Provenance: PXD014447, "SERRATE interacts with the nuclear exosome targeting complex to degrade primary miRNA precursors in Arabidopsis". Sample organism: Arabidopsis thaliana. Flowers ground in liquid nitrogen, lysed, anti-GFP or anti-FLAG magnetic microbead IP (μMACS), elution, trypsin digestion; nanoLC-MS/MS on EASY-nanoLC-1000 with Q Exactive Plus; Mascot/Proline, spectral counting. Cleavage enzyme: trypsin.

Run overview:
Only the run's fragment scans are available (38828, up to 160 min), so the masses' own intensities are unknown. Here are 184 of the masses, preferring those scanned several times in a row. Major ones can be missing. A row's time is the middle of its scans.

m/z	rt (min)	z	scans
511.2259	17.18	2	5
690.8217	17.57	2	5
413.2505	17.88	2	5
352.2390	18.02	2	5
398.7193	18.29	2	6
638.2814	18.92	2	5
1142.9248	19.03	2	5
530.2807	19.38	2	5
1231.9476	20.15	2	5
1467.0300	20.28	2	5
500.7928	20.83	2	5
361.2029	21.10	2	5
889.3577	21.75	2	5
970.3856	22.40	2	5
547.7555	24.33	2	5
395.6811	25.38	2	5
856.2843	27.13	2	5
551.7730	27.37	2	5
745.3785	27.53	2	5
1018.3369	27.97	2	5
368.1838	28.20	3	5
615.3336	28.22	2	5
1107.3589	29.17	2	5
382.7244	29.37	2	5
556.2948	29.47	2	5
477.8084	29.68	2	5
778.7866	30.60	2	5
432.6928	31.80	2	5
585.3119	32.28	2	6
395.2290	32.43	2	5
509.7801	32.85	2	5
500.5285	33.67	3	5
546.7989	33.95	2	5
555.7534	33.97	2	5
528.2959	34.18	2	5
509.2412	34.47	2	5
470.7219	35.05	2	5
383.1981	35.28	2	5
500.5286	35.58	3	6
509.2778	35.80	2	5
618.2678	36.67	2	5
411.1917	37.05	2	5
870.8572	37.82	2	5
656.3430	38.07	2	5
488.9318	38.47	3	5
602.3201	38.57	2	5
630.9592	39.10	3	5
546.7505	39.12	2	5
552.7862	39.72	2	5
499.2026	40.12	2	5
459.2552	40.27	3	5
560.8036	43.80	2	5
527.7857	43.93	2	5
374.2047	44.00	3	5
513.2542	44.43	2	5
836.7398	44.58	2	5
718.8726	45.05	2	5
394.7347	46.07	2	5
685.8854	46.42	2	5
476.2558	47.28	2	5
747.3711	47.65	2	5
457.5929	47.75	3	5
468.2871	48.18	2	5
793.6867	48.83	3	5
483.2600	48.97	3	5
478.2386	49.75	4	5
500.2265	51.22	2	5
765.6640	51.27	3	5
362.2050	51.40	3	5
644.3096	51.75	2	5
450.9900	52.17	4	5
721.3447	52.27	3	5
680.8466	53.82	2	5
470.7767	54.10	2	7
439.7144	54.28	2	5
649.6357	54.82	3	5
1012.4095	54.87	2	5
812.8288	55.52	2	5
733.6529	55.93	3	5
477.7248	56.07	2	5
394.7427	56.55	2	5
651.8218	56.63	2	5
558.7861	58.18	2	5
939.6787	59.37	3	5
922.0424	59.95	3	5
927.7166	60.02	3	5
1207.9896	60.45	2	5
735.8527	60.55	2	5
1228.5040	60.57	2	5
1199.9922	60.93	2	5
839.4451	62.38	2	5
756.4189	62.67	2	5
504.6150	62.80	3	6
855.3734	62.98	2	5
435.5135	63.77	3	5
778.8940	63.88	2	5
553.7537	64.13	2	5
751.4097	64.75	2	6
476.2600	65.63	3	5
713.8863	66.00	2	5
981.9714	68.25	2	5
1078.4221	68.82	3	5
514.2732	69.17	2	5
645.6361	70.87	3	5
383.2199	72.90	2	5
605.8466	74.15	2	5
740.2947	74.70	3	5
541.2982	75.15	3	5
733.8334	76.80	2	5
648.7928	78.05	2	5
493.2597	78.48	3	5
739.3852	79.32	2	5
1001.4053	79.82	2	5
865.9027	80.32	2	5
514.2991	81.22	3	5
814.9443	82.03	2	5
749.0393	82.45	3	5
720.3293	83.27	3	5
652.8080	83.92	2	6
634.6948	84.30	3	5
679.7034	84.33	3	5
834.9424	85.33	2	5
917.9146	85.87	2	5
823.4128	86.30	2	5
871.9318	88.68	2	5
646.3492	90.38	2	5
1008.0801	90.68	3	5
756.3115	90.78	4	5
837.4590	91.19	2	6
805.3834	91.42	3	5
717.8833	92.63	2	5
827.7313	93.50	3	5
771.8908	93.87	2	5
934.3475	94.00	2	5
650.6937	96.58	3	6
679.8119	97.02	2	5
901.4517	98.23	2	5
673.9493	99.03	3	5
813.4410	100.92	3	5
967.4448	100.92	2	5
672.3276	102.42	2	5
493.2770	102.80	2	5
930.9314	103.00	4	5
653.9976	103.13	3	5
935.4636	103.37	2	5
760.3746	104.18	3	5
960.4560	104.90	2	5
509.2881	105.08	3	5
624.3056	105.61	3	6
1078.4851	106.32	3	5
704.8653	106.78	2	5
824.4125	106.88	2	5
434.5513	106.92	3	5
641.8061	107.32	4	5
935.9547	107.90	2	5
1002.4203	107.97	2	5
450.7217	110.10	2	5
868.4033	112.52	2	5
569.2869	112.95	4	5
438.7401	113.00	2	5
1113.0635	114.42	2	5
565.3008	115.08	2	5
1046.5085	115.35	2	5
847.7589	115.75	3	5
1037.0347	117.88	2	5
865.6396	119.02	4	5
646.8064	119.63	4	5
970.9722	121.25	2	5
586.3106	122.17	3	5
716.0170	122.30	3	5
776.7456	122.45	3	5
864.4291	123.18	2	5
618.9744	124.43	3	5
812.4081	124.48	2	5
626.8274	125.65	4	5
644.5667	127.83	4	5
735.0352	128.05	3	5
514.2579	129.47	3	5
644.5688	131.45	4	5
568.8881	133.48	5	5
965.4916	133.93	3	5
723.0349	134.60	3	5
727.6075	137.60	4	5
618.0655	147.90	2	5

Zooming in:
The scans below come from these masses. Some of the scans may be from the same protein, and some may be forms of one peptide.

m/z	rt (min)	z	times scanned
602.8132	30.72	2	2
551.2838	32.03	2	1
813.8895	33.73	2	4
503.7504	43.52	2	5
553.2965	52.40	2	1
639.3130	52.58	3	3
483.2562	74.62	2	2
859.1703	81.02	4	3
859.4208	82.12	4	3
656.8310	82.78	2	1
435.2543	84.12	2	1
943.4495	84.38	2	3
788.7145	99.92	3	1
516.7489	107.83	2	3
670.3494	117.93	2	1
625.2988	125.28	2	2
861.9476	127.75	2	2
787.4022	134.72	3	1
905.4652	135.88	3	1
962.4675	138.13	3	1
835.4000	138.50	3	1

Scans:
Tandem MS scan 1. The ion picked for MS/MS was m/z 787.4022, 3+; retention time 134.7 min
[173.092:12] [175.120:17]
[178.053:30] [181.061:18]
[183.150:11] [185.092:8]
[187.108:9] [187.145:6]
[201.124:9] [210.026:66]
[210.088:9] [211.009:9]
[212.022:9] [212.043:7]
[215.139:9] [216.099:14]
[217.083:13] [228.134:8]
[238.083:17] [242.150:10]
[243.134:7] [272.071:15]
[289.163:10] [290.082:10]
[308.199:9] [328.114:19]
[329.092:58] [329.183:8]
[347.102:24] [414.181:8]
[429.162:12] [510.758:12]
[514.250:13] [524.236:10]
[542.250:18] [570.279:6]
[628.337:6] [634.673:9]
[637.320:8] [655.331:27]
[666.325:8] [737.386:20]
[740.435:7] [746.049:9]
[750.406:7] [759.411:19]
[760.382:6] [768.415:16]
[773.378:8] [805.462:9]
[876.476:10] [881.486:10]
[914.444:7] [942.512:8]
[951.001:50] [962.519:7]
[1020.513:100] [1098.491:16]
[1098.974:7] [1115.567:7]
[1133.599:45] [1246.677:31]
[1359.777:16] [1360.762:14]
First choice: EC(cam)GLPDDTLLIIPEKFTENR
Confidence: 99%
Also possible: none found
Source protein: hypothetical protein (AT9943_LOCUS15778, A0A7G2EYI2)
Fragment matches: 175.120 -> y1; 272.071 -> b2-H2O; 289.163 -> y2; 290.082 -> b2; 328.114 -> internal PDD; 329.092 -> b3-H2O; 347.102 -> b3; 429.162 -> internal PDDT; 510.758 -> y8^2+; 542.250 -> internal PDDTL; 655.331 -> internal PDDTLL; 666.325 -> y5; 951.001 -> y16^2+; 1020.513 -> y8; 1115.567 -> y9-H2O; 1133.599 -> y9; 1246.677 -> y10; 1359.777 -> y11

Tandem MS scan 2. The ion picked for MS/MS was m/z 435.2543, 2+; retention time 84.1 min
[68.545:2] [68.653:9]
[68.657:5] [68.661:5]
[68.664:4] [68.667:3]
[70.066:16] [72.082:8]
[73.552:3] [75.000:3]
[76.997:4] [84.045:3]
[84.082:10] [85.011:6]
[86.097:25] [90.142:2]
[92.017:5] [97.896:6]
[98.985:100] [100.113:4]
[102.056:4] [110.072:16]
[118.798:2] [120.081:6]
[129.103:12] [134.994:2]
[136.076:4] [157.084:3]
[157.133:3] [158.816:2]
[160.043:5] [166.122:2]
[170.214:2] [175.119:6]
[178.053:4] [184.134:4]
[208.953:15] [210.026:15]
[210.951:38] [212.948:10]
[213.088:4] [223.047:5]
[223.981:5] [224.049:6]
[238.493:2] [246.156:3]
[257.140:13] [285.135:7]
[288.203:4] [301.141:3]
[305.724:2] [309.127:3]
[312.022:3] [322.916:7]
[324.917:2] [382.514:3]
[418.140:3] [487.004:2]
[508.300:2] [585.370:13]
First choice: none found

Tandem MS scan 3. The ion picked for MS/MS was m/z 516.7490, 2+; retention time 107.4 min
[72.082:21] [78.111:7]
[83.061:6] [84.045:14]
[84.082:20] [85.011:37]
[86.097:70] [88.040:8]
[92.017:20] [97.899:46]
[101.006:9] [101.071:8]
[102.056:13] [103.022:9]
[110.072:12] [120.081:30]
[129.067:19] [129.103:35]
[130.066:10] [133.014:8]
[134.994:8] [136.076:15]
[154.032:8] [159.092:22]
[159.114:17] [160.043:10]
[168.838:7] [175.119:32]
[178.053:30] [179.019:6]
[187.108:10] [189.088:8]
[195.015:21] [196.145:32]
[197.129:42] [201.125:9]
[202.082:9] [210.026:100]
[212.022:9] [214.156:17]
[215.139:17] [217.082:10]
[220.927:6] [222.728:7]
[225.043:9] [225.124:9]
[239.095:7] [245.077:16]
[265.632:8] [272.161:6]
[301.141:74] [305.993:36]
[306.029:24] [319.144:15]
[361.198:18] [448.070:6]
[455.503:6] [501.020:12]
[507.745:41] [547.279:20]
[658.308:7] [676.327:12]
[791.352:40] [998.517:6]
First choice: QIDEWWR
Confidence: 99%
Also possible: none found
Source protein: Mediator of RNA polymerase II transcription subunit 23 (MED23, F4I4P3)
Fragment matches: 84.045 -> imm E-H2O; 86.097 -> imm L/I; 88.040 -> imm D; 101.071 -> a1; 102.056 -> imm E; 159.092 -> imm W; 175.119 -> y1; 214.156 -> a2; 225.124 -> b2-NH3; 361.198 -> y2; 507.745 -> precursor-H2O^2+; 547.279 -> y3; 658.308 -> y4-H2O; 676.327 -> y4; 791.352 -> y5

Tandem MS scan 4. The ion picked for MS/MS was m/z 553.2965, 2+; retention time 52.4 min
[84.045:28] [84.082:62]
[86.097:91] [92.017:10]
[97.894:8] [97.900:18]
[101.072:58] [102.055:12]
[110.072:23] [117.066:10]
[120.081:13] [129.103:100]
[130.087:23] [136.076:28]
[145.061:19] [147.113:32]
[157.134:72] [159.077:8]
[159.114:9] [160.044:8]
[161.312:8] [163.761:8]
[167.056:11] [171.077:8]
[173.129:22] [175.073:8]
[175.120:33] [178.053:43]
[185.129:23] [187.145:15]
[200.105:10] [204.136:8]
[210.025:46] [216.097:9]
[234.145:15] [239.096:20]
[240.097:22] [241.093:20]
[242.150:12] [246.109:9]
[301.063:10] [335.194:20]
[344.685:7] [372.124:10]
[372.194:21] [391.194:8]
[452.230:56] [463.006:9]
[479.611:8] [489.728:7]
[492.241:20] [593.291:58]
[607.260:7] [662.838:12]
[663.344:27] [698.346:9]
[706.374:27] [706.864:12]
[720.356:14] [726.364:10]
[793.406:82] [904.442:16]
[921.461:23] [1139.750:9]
First choice: ALQSLTTSER
Confidence: 99%
Also possible: none found
Source protein: RGG repeats nuclear RNA binding protein A (RGGA, O23523)
Fragment matches: 84.045 -> imm E-H2O; 86.097 -> imm L/I; 101.072 -> imm Q; 102.055 -> imm E; 157.134 -> a2; 175.120 -> y1; 185.129 -> b2; 344.685 -> y6-H2O^2+; 391.194 -> y3; 452.230 -> y8-H2O^2+; 492.241 -> y4; 593.291 -> y5; 706.374 -> y6; 793.406 -> y7; 904.442 -> y8-NH3; 921.461 -> y8

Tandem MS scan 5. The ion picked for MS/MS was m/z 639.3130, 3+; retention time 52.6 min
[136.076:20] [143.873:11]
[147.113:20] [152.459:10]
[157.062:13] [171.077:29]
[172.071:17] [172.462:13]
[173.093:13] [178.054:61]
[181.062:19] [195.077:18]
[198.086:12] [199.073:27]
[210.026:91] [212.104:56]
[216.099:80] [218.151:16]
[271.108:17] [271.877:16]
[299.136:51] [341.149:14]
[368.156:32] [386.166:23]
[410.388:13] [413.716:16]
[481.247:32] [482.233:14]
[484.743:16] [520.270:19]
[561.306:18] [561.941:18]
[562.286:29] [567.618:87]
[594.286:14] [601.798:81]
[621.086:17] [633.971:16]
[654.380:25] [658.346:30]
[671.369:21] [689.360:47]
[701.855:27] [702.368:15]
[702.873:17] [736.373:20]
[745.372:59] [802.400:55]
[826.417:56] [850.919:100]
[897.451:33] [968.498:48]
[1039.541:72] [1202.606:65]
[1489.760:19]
First choice: TNPNSSIYAAAHQQNTAK
Confidence: 99%
Also possible: none found
Source protein: Mediator of RNA polymerase II transcription subunit 23 (MED23, F4I4P3)
Fragment matches: 136.076 -> imm Y; 147.113 -> y1; 173.093 -> internal TA; 198.086 -> b2-H2O; 199.073 -> b2-NH3; 212.104 -> internal NP; 216.099 -> b2; 218.151 -> y2; 299.136 -> internal PNS; 386.166 -> internal PNSS; 413.716 -> y7^2+; 484.743 -> y9^2+; 520.270 -> y10^2+; 561.306 -> y5; 567.618 -> y16^3+; 601.798 -> y11^2+; 658.346 -> y12^2+; 689.360 -> y6; 701.855 -> y13^2+; 736.373 -> y14-H2O^2+; 745.372 -> y14^2+; 802.400 -> y15^2+; 826.417 -> y7; 850.919 -> y16^2+; 897.451 -> y8; 968.498 -> y9; 1039.541 -> y10; 1202.606 -> y11; 1489.760 -> y14

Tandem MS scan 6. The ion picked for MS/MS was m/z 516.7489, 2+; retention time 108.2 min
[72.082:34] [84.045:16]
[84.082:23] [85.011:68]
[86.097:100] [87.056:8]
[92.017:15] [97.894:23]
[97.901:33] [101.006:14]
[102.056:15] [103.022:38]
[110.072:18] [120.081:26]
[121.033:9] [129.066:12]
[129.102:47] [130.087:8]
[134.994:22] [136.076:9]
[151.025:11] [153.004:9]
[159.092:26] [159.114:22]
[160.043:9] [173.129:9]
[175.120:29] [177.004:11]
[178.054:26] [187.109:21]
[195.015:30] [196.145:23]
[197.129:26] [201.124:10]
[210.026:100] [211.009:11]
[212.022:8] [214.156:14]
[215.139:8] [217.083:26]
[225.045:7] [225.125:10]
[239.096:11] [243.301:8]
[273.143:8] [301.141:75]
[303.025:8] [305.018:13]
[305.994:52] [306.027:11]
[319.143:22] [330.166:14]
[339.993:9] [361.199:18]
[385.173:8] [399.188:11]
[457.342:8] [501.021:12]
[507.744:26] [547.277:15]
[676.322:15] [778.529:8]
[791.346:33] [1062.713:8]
Same precursor as scan 3. Recurring here: that scan's y1, y2, y3, y4 and y5.
First choice: QIDEWWR
Confidence: 99%
Also possible: none found
Source protein: Mediator of RNA polymerase II transcription subunit 23 (MED23, F4I4P3)
Fragment matches: 84.045 -> imm E-H2O; 86.097 -> imm L/I; 102.056 -> imm E; 159.092 -> imm W; 175.120 -> y1; 214.156 -> a2; 225.125 -> b2-NH3; 361.199 -> y2; 507.744 -> precursor-H2O^2+; 547.277 -> y3; 676.322 -> y4; 791.346 -> y5

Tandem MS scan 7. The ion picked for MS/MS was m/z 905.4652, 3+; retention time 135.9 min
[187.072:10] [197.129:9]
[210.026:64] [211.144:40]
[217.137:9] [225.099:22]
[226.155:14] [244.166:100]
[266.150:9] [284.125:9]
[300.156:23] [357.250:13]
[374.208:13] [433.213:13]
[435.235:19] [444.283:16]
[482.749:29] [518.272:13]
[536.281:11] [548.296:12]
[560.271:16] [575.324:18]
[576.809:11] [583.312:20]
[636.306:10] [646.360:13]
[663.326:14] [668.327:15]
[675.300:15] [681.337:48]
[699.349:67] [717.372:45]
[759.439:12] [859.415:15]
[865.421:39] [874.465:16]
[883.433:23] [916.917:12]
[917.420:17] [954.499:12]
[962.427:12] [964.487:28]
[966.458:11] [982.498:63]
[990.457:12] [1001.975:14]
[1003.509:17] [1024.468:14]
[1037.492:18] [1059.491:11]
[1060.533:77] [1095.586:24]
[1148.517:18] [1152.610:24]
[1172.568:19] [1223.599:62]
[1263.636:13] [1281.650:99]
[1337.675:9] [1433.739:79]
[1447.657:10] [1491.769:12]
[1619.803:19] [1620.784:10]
First choice: HSPITYPSVLGEPLYGEDLAMSIPK
Confidence: 99%
Also possible: none found
Source protein: Mediator of RNA polymerase II transcription subunit 23 (MED23, F4I4P3)
Fragment matches: 187.072 -> internal GE; 211.144 -> internal PI; 225.099 -> b2; 226.155 -> y2-H2O; 244.166 -> y2; 284.125 -> internal GEP; 300.156 -> internal LGE; 357.250 -> y3; 374.208 -> internal PLY; 433.213 -> b8-H2O^2+; 435.235 -> b4; 444.283 -> y4; 482.749 -> b9-H2O^2+; 518.272 -> b5-H2O; 536.281 -> b5; 548.296 -> b10^2+; 560.271 -> internal PLYGE; 575.324 -> y5; 576.809 -> b11^2+; 583.312 -> internal PSVLGE; 646.360 -> y6; 675.300 -> internal PLYGED; 681.337 -> b6-H2O; 699.349 -> b6; 717.372 -> y13^2+; 759.439 -> y7; 865.421 -> b8-H2O; 874.465 -> y8; 883.433 -> b8; 964.487 -> b9-H2O; 982.498 -> b9; 1003.509 -> y9; 1060.533 -> y10; 1095.586 -> b10; 1152.610 -> b11; 1223.599 -> y11; 1263.636 -> b12-H2O; 1281.650 -> b12; 1433.739 -> y13; 1491.769 -> b14; 1619.803 -> y15

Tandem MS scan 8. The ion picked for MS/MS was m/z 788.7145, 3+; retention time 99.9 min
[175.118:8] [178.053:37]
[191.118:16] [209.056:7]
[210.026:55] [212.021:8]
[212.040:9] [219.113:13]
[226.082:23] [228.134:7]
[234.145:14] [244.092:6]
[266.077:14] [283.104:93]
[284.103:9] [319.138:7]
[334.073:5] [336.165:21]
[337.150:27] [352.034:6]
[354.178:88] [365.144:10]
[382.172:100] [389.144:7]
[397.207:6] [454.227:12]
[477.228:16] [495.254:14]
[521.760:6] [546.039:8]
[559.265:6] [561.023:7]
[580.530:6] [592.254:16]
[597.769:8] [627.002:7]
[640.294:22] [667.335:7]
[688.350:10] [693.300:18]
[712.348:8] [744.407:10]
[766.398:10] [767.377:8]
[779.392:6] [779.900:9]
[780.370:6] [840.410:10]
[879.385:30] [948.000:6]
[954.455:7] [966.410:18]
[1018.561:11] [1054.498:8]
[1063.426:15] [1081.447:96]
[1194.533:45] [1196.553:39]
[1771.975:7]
First choice: AFMKTPYNTLGGGANTVADGYSK isolated at M+1
Confidence: 90%
Also possible: none found
Source protein: Aquaporin PIP2-7 (PIP2-7, P93004)
Fragment matches: 191.118 -> a2; 219.113 -> b2; 234.145 -> y2; 397.207 -> y3; 454.227 -> y4; 477.228 -> b8^2+; 640.294 -> y6; 840.410 -> y8; 954.455 -> y9; 1054.498 -> b9; 1196.553 -> y13

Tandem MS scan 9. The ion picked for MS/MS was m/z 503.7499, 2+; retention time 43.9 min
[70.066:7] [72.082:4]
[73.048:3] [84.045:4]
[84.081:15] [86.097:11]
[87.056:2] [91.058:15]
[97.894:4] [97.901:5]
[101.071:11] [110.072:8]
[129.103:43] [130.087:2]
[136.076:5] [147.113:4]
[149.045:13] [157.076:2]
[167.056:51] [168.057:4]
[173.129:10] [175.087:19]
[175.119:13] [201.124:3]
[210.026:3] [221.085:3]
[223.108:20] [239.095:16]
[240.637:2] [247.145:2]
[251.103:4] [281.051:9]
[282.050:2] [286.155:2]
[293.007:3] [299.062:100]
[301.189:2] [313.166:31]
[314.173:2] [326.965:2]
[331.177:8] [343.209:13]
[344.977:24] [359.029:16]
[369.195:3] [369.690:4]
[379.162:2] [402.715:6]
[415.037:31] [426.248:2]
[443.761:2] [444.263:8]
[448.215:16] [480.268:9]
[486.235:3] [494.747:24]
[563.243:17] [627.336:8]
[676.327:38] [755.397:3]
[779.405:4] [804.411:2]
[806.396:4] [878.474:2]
First choice: SYQFHPAR isolated at M+1
Confidence: 65%
Also possible: another sequence or form (confidence 35%)
Source protein: Mediator of RNA polymerase II transcription subunit 23 (MED23, F4I4P3), if the peptide is right
Fragment matches: 70.066 -> imm P; 84.045 -> imm Q-NH3; 101.071 -> imm Q; 110.072 -> imm H; 136.076 -> imm Y; 175.119 -> y1; 223.108 -> a2; 240.637 -> y4^2+; 251.103 -> b2; 314.173 -> y5^2+; 343.209 -> y3; 369.690 -> y6-NH3^2+; 379.162 -> b3; 480.268 -> y4; 627.336 -> y5; 755.397 -> y6

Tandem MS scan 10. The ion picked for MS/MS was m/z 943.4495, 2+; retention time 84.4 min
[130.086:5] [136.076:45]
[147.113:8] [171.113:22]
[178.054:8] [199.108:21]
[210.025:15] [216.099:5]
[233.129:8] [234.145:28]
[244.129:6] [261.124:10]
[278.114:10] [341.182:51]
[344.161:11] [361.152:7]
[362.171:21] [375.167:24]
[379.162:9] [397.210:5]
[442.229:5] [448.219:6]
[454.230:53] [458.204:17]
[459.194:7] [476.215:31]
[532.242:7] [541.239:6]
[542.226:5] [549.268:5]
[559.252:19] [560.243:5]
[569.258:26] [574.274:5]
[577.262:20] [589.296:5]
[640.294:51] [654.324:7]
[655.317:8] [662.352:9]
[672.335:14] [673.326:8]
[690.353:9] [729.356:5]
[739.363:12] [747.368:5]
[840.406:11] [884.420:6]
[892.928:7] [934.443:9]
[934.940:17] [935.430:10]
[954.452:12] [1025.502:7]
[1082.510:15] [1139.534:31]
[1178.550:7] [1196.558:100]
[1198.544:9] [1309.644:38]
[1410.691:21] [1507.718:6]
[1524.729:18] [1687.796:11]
First choice: TPYNTLGGGANTVADGYSK
Confidence: 99%
Also possible: none found
Source protein: Aquaporin PIP2-7 (PIP2-7, P93004)
Fragment matches: 130.086 -> y1-NH3; 136.076 -> imm Y; 147.113 -> y1; 171.113 -> a2; 199.108 -> b2; 216.099 -> internal NT; 233.129 -> internal PY-CO; 234.145 -> y2; 261.124 -> internal PY; 278.114 -> internal YN; 344.161 -> b3-H2O; 361.152 -> internal YNT-H2O; 362.171 -> b3; 375.167 -> internal PYN; 379.162 -> internal YNT; 397.210 -> y3; 448.219 -> a4; 454.230 -> y4; 458.204 -> b4-H2O; 476.215 -> b4; 549.268 -> a5; 559.252 -> b5-H2O; 569.258 -> y5; 577.262 -> b5; 589.296 -> internal PYNTL; 640.294 -> y6; 655.317 -> y14^2+; 662.352 -> a6; 672.335 -> b6-H2O; 673.326 -> b6-NH3; 690.353 -> b6; 729.356 -> b7-H2O; 739.363 -> y7; 747.368 -> b7; 840.406 -> y8; 884.420 -> y18-NH3^2+; 892.928 -> y18^2+; 934.443 -> precursor-H2O^2+; 934.940 -> precursor-NH3^2+; 954.452 -> y9; 1082.510 -> y11; 1139.534 -> y12; 1178.550 -> y13-H2O; 1196.558 -> y13; 1309.644 -> y14; 1410.691 -> y15; 1524.729 -> y16; 1687.796 -> y17

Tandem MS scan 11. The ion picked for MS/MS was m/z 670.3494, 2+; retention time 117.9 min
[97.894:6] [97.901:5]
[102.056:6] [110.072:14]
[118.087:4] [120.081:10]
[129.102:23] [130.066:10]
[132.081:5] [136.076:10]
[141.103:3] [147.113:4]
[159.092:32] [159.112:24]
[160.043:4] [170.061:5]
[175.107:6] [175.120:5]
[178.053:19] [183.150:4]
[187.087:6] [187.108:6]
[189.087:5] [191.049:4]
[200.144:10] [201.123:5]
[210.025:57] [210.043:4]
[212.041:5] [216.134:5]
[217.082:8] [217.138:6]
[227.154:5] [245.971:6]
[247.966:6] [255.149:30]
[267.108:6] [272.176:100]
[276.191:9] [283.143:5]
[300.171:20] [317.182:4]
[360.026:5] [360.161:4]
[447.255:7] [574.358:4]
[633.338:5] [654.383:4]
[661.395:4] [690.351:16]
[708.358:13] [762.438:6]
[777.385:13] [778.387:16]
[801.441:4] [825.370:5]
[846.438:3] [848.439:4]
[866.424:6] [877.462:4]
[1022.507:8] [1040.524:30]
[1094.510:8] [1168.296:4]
First choice: WIYDTSKLASGV
Confidence: 99%
Also possible: none found
Fragment matches: 118.087 -> y1; 136.076 -> imm Y; 159.092 -> imm W; 175.107 -> y2; 272.176 -> a2; 300.171 -> b2; 317.182 -> internal TSK; 574.358 -> y6; 661.395 -> y7; 762.438 -> y8; 877.462 -> y9; 1022.507 -> y10-H2O; 1040.524 -> y10

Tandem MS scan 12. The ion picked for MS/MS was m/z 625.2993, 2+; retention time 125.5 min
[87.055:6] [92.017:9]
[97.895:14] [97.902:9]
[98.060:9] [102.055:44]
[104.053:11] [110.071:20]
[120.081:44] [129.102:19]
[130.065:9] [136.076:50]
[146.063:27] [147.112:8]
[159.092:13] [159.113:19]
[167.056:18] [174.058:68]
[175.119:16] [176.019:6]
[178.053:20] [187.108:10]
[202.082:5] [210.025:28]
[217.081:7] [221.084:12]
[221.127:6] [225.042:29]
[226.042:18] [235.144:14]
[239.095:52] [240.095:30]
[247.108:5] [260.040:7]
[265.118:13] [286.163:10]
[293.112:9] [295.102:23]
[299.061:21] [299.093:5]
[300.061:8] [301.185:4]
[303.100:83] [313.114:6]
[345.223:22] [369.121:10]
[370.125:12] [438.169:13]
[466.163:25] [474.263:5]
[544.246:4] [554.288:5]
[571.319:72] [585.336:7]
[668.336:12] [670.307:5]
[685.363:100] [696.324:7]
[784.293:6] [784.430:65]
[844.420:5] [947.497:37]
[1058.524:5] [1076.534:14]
First choice: (ac)-MEYVNPEGLR
Confidence: 99%
Also possible: none found
Source protein: Exosome complex component RRP41 homolog (RRP41, Q9SP08)
Fragment matches: 87.055 -> imm N; 102.055 -> imm E; 104.053 -> imm M; 136.076 -> imm Y; 146.063 -> a1; 174.058 -> b1; 175.119 -> y1; 265.118 -> internal EY-CO; 286.163 -> y5^2+; 293.112 -> internal EY; 303.100 -> b2; 345.223 -> y3; 438.169 -> a3; 466.163 -> b3; 474.263 -> y4; 554.288 -> y5-NH3; 571.319 -> y5; 668.336 -> y6-NH3; 685.363 -> y6; 784.430 -> y7; 947.497 -> y8; 1058.524 -> y9-H2O; 1076.534 -> y9

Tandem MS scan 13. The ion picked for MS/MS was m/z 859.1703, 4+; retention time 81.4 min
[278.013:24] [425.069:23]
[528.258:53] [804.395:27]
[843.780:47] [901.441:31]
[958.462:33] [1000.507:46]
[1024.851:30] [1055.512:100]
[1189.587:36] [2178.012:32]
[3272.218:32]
First choice: SGSMADILNSSARPPHGKTPGTSQPGPANASEGQK isolated at M+1
Confidence: 60%
Also possible: another sequence or form (confidence 40%)
Source protein: Mediator of RNA polymerase II transcription subunit 23 (MED23, F4I4P3), if the peptide is right
Fragment matches: 528.258 -> y11^2+; 804.395 -> y8; 901.441 -> y9; 958.462 -> y10; 1000.507 -> y30^3+; 1055.512 -> y11; 1189.587 -> b24^2+

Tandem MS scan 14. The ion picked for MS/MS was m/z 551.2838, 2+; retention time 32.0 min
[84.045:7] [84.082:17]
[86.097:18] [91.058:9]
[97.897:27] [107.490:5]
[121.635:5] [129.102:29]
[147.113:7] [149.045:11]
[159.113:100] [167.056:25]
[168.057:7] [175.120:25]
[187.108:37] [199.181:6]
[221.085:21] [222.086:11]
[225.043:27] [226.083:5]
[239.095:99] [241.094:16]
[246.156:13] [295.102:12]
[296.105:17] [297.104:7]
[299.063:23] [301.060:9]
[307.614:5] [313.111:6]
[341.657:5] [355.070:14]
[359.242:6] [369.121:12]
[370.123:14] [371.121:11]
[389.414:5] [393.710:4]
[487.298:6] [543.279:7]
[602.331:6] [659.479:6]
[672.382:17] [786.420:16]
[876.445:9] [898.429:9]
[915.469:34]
First choice: SVENGQQIAR
Confidence: 99%
Also possible: none found
Source protein: Mediator of RNA polymerase II transcription subunit 23 (MED23, F4I4P3)
Fragment matches: 84.045 -> imm E-H2O; 86.097 -> imm L/I; 159.113 -> a2; 175.120 -> y1; 187.108 -> b2; 246.156 -> y2; 359.242 -> y3; 487.298 -> y4; 672.382 -> y6; 786.420 -> y7; 915.469 -> y8

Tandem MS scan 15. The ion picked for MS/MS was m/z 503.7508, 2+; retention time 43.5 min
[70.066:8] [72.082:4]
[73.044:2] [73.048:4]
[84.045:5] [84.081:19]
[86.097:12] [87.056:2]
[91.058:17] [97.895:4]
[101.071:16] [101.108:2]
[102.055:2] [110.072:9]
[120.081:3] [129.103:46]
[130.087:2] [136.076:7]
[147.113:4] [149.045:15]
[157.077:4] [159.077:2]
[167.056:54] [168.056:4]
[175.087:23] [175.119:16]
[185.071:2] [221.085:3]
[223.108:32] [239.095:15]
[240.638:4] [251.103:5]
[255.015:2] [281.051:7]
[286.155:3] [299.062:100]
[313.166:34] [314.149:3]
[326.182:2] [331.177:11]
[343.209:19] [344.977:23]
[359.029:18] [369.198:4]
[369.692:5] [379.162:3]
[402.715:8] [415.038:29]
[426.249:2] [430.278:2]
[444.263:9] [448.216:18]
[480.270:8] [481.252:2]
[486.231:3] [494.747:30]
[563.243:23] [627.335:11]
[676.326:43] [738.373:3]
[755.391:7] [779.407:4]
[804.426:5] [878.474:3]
First choice: SYQFHPAR isolated at M+1
Confidence: 70%
Also possible: another sequence or form (confidence 30%)
Source protein: Mediator of RNA polymerase II transcription subunit 23 (MED23, F4I4P3), if the peptide is right
Fragment matches: 70.066 -> imm P; 84.045 -> imm Q-NH3; 101.071 -> imm Q; 110.072 -> imm H; 120.081 -> imm F; 136.076 -> imm Y; 175.119 -> y1; 223.108 -> a2; 240.638 -> y4^2+; 251.103 -> b2; 326.182 -> y3-NH3; 343.209 -> y3; 369.692 -> y6-NH3^2+; 379.162 -> b3; 480.270 -> y4; 627.335 -> y5; 738.373 -> y6-NH3; 755.391 -> y6

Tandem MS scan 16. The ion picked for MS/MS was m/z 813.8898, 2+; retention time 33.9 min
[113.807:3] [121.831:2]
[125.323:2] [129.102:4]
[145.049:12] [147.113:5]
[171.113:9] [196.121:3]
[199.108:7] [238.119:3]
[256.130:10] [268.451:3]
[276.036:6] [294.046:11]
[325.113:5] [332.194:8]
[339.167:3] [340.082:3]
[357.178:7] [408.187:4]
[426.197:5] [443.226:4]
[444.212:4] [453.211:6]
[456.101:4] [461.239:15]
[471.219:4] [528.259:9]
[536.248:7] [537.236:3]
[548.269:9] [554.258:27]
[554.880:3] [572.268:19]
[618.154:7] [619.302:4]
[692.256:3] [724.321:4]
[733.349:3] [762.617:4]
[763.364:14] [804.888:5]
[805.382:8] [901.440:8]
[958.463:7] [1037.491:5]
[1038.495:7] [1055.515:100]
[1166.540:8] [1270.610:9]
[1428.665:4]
First choice: TPGTSQPGPANASEGQK
Confidence: 99%
Also possible: none found
Source protein: Mediator of RNA polymerase II transcription subunit 23 (MED23, F4I4P3)
Fragment matches: 129.102 -> y1-H2O; 147.113 -> y1; 171.113 -> a2; 199.108 -> b2; 238.119 -> b3-H2O; 256.130 -> b3; 332.194 -> y3; 339.167 -> b4-H2O; 357.178 -> b4; 426.197 -> b5-H2O; 443.226 -> y4-H2O; 444.212 -> b5; 461.239 -> y4; 471.219 -> y10-NH3^2+; 528.259 -> y11^2+; 548.269 -> y5; 554.258 -> b6-H2O; 572.268 -> b6; 619.302 -> y6; 733.349 -> y7; 763.364 -> y16^2+; 804.888 -> precursor-H2O^2+; 805.382 -> precursor-NH3^2+; 901.440 -> y9; 958.463 -> y10; 1038.495 -> y11-NH3; 1055.515 -> y11; 1166.540 -> b13; 1270.610 -> y13; 1428.665 -> y15

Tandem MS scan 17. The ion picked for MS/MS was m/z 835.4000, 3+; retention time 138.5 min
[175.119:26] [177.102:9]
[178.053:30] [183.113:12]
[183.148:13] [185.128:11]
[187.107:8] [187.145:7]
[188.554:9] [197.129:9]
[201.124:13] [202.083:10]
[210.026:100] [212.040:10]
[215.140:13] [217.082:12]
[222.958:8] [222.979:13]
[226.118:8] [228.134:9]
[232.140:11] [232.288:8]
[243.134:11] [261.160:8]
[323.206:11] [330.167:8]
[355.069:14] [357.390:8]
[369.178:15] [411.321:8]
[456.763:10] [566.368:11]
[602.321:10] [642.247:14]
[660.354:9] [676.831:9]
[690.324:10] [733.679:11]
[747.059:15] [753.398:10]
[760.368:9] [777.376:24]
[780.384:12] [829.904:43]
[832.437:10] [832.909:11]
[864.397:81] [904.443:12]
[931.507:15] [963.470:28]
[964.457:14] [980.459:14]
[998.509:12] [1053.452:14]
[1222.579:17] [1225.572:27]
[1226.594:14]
First choice: NSDPNNPQSVLLDFVSSC(cam)QNLR
Confidence: 90%
Also possible: none found
Source protein: Mediator of RNA polymerase II transcription subunit 23 (MED23, F4I4P3)
Fragment matches: 175.119 -> y1; 202.083 -> b2; 642.247 -> b6; 690.324 -> y5; 777.376 -> y6; 864.397 -> y7; 963.470 -> y8; 1053.452 -> b10; 1225.572 -> y10

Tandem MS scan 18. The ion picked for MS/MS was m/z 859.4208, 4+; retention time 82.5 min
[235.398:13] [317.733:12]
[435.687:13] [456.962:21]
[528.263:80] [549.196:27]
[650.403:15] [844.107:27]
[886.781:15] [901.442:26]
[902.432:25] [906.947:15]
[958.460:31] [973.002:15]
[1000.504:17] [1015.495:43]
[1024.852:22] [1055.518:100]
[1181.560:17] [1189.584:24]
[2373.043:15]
First choice: SGSMADILNSSARPPHGKTPGTSQPGPANASEGQK isolated at M+2
Confidence: 60%
Also possible: another sequence or form (confidence 40%)
Source protein: Mediator of RNA polymerase II transcription subunit 23 (MED23, F4I4P3), if the peptide is right
Fragment matches: 528.263 -> y11^2+; 549.196 -> b6; 886.781 -> y27^3+; 901.442 -> y9; 958.460 -> y10; 1000.504 -> y30^3+; 1055.518 -> y11; 1189.584 -> b24^2+

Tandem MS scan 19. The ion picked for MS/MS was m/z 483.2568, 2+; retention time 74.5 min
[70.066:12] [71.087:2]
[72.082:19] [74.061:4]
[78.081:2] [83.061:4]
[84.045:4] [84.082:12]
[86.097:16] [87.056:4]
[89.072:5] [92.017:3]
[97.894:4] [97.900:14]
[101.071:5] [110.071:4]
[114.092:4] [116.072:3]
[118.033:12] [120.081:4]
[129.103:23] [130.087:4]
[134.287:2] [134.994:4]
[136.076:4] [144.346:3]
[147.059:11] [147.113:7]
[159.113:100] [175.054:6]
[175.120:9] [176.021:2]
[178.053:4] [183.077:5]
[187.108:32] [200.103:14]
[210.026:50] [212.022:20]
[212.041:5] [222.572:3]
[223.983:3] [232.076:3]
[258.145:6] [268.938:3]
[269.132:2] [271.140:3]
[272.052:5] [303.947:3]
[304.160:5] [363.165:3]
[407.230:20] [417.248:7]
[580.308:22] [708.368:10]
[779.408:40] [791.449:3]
First choice: SVAQYLER
Confidence: 99%
Also possible: none found
Source protein: Srp40 C-terminal domain-containing protein (At5g57120, A0A178UMD7)
Fragment matches: 72.082 -> imm V; 84.045 -> imm E-H2O; 86.097 -> imm L/I; 101.071 -> imm Q; 136.076 -> imm Y; 159.113 -> a2; 175.120 -> y1; 187.108 -> b2; 200.103 -> internal AQ; 258.145 -> b3; 304.160 -> y2; 363.165 -> internal AQY; 417.248 -> y3; 580.308 -> y4; 708.368 -> y5; 779.408 -> y6

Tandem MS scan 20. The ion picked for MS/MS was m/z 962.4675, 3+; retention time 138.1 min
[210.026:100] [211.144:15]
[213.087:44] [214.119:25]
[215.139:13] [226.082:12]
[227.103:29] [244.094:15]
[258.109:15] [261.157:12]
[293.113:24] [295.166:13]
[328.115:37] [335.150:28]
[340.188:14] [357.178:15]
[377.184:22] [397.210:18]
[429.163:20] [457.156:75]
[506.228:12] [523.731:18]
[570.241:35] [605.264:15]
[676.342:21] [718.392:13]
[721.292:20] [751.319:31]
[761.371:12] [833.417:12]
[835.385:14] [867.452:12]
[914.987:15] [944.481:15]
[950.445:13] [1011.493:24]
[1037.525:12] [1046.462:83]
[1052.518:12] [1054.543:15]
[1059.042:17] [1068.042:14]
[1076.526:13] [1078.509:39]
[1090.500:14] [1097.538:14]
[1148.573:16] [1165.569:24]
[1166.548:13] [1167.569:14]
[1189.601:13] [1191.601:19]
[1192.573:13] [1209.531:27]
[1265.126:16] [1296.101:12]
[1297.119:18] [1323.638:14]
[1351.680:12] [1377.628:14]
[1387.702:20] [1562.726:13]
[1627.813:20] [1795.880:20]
First choice: VNYEEISKDPMKFLTPEIPDDEIY
Confidence: 90%
Also possible: none found
Source protein: ATP-dependent Clp protease proteolytic subunit 4, chloroplastic (CLPP4, Q94B60)
Fragment matches: 214.119 -> b2; 295.166 -> y2; 328.115 -> internal PDD; 340.188 -> internal PEI; 377.184 -> b3; 457.156 -> internal PDDE; 506.228 -> b4; 570.241 -> internal PDDEI; 751.319 -> y6; 835.385 -> b7; 1011.493 -> b17^2+; 1059.042 -> b18-H2O^2+; 1068.042 -> b18^2+; 1078.509 -> b9; 1090.500 -> y9; 1165.569 -> b20-NH3^2+; 1296.101 -> b22^2+; 1795.880 -> b15

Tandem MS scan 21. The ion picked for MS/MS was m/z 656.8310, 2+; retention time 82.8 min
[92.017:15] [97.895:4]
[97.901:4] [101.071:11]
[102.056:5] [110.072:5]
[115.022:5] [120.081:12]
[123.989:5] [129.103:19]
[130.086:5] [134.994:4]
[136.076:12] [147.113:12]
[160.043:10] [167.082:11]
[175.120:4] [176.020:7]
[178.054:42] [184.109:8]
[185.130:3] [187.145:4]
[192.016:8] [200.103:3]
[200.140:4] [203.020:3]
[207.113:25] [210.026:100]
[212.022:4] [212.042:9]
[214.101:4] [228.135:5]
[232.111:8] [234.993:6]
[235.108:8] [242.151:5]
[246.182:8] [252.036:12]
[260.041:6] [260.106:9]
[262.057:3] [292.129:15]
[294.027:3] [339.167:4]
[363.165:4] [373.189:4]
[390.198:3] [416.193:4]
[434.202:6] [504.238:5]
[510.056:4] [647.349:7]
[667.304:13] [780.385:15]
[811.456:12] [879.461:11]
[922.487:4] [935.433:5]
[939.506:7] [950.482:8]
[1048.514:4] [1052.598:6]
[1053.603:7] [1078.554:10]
First choice: SFGAAVIYNNEK
Confidence: 99%
Also possible: none found
Source protein: Aquaporin PIP2-7 (PIP2-7, P93004) (or a close relative)
Fragment matches: 102.056 -> imm E; 120.081 -> imm F; 129.103 -> y1-H2O; 130.086 -> y1-NH3; 136.076 -> imm Y; 147.113 -> y1; 200.103 -> internal GAA; 207.113 -> a2; 235.108 -> b2; 242.151 -> internal AAV; 292.129 -> b3; 363.165 -> b4; 390.198 -> y3; 416.193 -> b5-H2O; 434.202 -> b5; 504.238 -> y4; 667.304 -> y5; 780.385 -> y6; 879.461 -> y7; 950.482 -> y8; 1078.554 -> y10

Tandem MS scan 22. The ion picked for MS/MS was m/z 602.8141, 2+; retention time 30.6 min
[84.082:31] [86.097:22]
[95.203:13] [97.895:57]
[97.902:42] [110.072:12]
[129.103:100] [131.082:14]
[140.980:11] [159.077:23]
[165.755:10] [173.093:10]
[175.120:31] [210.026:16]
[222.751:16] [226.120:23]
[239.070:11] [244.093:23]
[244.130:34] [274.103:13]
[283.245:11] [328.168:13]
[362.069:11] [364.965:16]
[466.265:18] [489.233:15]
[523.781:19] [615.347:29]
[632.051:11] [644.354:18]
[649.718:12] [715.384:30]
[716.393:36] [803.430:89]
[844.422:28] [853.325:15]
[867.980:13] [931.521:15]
First choice: SADKSTPELTR
Confidence: 99%
Also possible: none found
Source protein: LIM domain-containing protein WLIM2b (WLIM2B, Q9M047)
Fragment matches: 84.082 -> imm K-NH3; 86.097 -> imm L/I; 131.082 -> a2; 159.077 -> b2; 175.120 -> y1; 274.103 -> b3; 466.265 -> y8^2+; 489.233 -> b5; 523.781 -> y9^2+; 615.347 -> y5; 716.393 -> y6; 803.430 -> y7; 931.521 -> y8

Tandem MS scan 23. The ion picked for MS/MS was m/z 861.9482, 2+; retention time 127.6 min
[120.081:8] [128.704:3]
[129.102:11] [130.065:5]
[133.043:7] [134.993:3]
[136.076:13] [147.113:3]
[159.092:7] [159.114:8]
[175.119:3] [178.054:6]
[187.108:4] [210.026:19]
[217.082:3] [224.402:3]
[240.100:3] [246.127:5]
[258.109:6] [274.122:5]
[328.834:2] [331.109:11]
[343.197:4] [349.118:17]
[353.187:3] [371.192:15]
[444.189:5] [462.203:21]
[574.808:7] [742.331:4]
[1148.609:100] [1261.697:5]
First choice: STC(cam)LIPGINTASFVSR
Confidence: 90%
Also possible: none found
Source protein: Mediator of RNA polymerase II transcription subunit 23 (MED23, F4I4P3)
Fragment matches: 120.081 -> imm F; 133.043 -> imm C(cam); 159.114 -> internal VS-CO; 175.119 -> y1; 187.108 -> internal VS; 246.127 -> internal C(cam)L-CO; 274.122 -> internal C(cam)L; 331.109 -> b3-H2O; 349.118 -> b3; 444.189 -> b4-H2O; 462.203 -> b4; 574.808 -> y11^2+; 1148.609 -> y11; 1261.697 -> y12

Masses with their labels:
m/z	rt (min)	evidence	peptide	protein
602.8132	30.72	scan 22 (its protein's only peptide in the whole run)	SADKSTPELTR	WLIM2B (rests on one peptide)
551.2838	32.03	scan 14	SVENGQQIAR	MED23
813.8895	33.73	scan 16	TPGTSQPGPANASEGQK	MED23
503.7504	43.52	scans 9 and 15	SYQFHPAR isolated at M+1 (uncertain)	MED23, if the peptide is right
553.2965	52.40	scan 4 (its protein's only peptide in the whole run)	ALQSLTTSER	RGGA (rests on one peptide)
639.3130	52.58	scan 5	TNPNSSIYAAAHQQNTAK	MED23
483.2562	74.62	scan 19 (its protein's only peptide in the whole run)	SVAQYLER	Srp40 C-terminal domain-containing protein (A0A178UMD7) (rests on one peptide)
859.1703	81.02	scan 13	SGSMADILNSSARPPHGKTPGTSQPGPANASEGQK isolated at M+1 (uncertain)	MED23, if the peptide is right
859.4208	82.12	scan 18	SGSMADILNSSARPPHGKTPGTSQPGPANASEGQK isolated at M+2 (uncertain)	MED23, if the peptide is right
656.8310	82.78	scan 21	SFGAAVIYNNEK	PIP2-7 (or a close relative)
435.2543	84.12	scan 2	unassigned	-
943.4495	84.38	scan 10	TPYNTLGGGANTVADGYSK	PIP2-7
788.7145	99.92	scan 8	AFMKTPYNTLGGGANTVADGYSK isolated at M+1	PIP2-7
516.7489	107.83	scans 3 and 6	QIDEWWR	MED23
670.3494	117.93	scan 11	WIYDTSKLASGV	-
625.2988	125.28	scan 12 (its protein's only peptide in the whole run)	(ac)-MEYVNPEGLR	RRP41 (rests on one peptide)
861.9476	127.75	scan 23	STC(cam)LIPGINTASFVSR	MED23
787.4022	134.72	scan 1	EC(cam)GLPDDTLLIIPEKFTENR	hypothetical protein (A0A7G2EYI2)
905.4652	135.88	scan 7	HSPITYPSVLGEPLYGEDLAMSIPK	MED23
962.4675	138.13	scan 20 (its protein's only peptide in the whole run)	VNYEEISKDPMKFLTPEIPDDEIY	CLPP4 (rests on one peptide)
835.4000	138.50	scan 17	NSDPNNPQSVLLDFVSSC(cam)QNLR	MED23

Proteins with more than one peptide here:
- Scans 3, 5, 6, 7, 14, 16, 17 and 23: 7 peptides of Mediator of RNA polymerase II transcription subunit 23 (MED23, F4I4P3). These scans cover residues 195-204, 381-405, 584-605, 627-633, 1257-1273, 1358-1373 and 1594-1611 of its 1615 residues. Scans 9, 13, 15 and 18 may belong here too.
- Scans 8, 10 and 21: 3 peptides of Aquaporin PIP2-7 (PIP2-7, P93004). These scans cover residues 138-160 and 225-236 of its 280 residues. 1 of the peptides could also come from a close relative.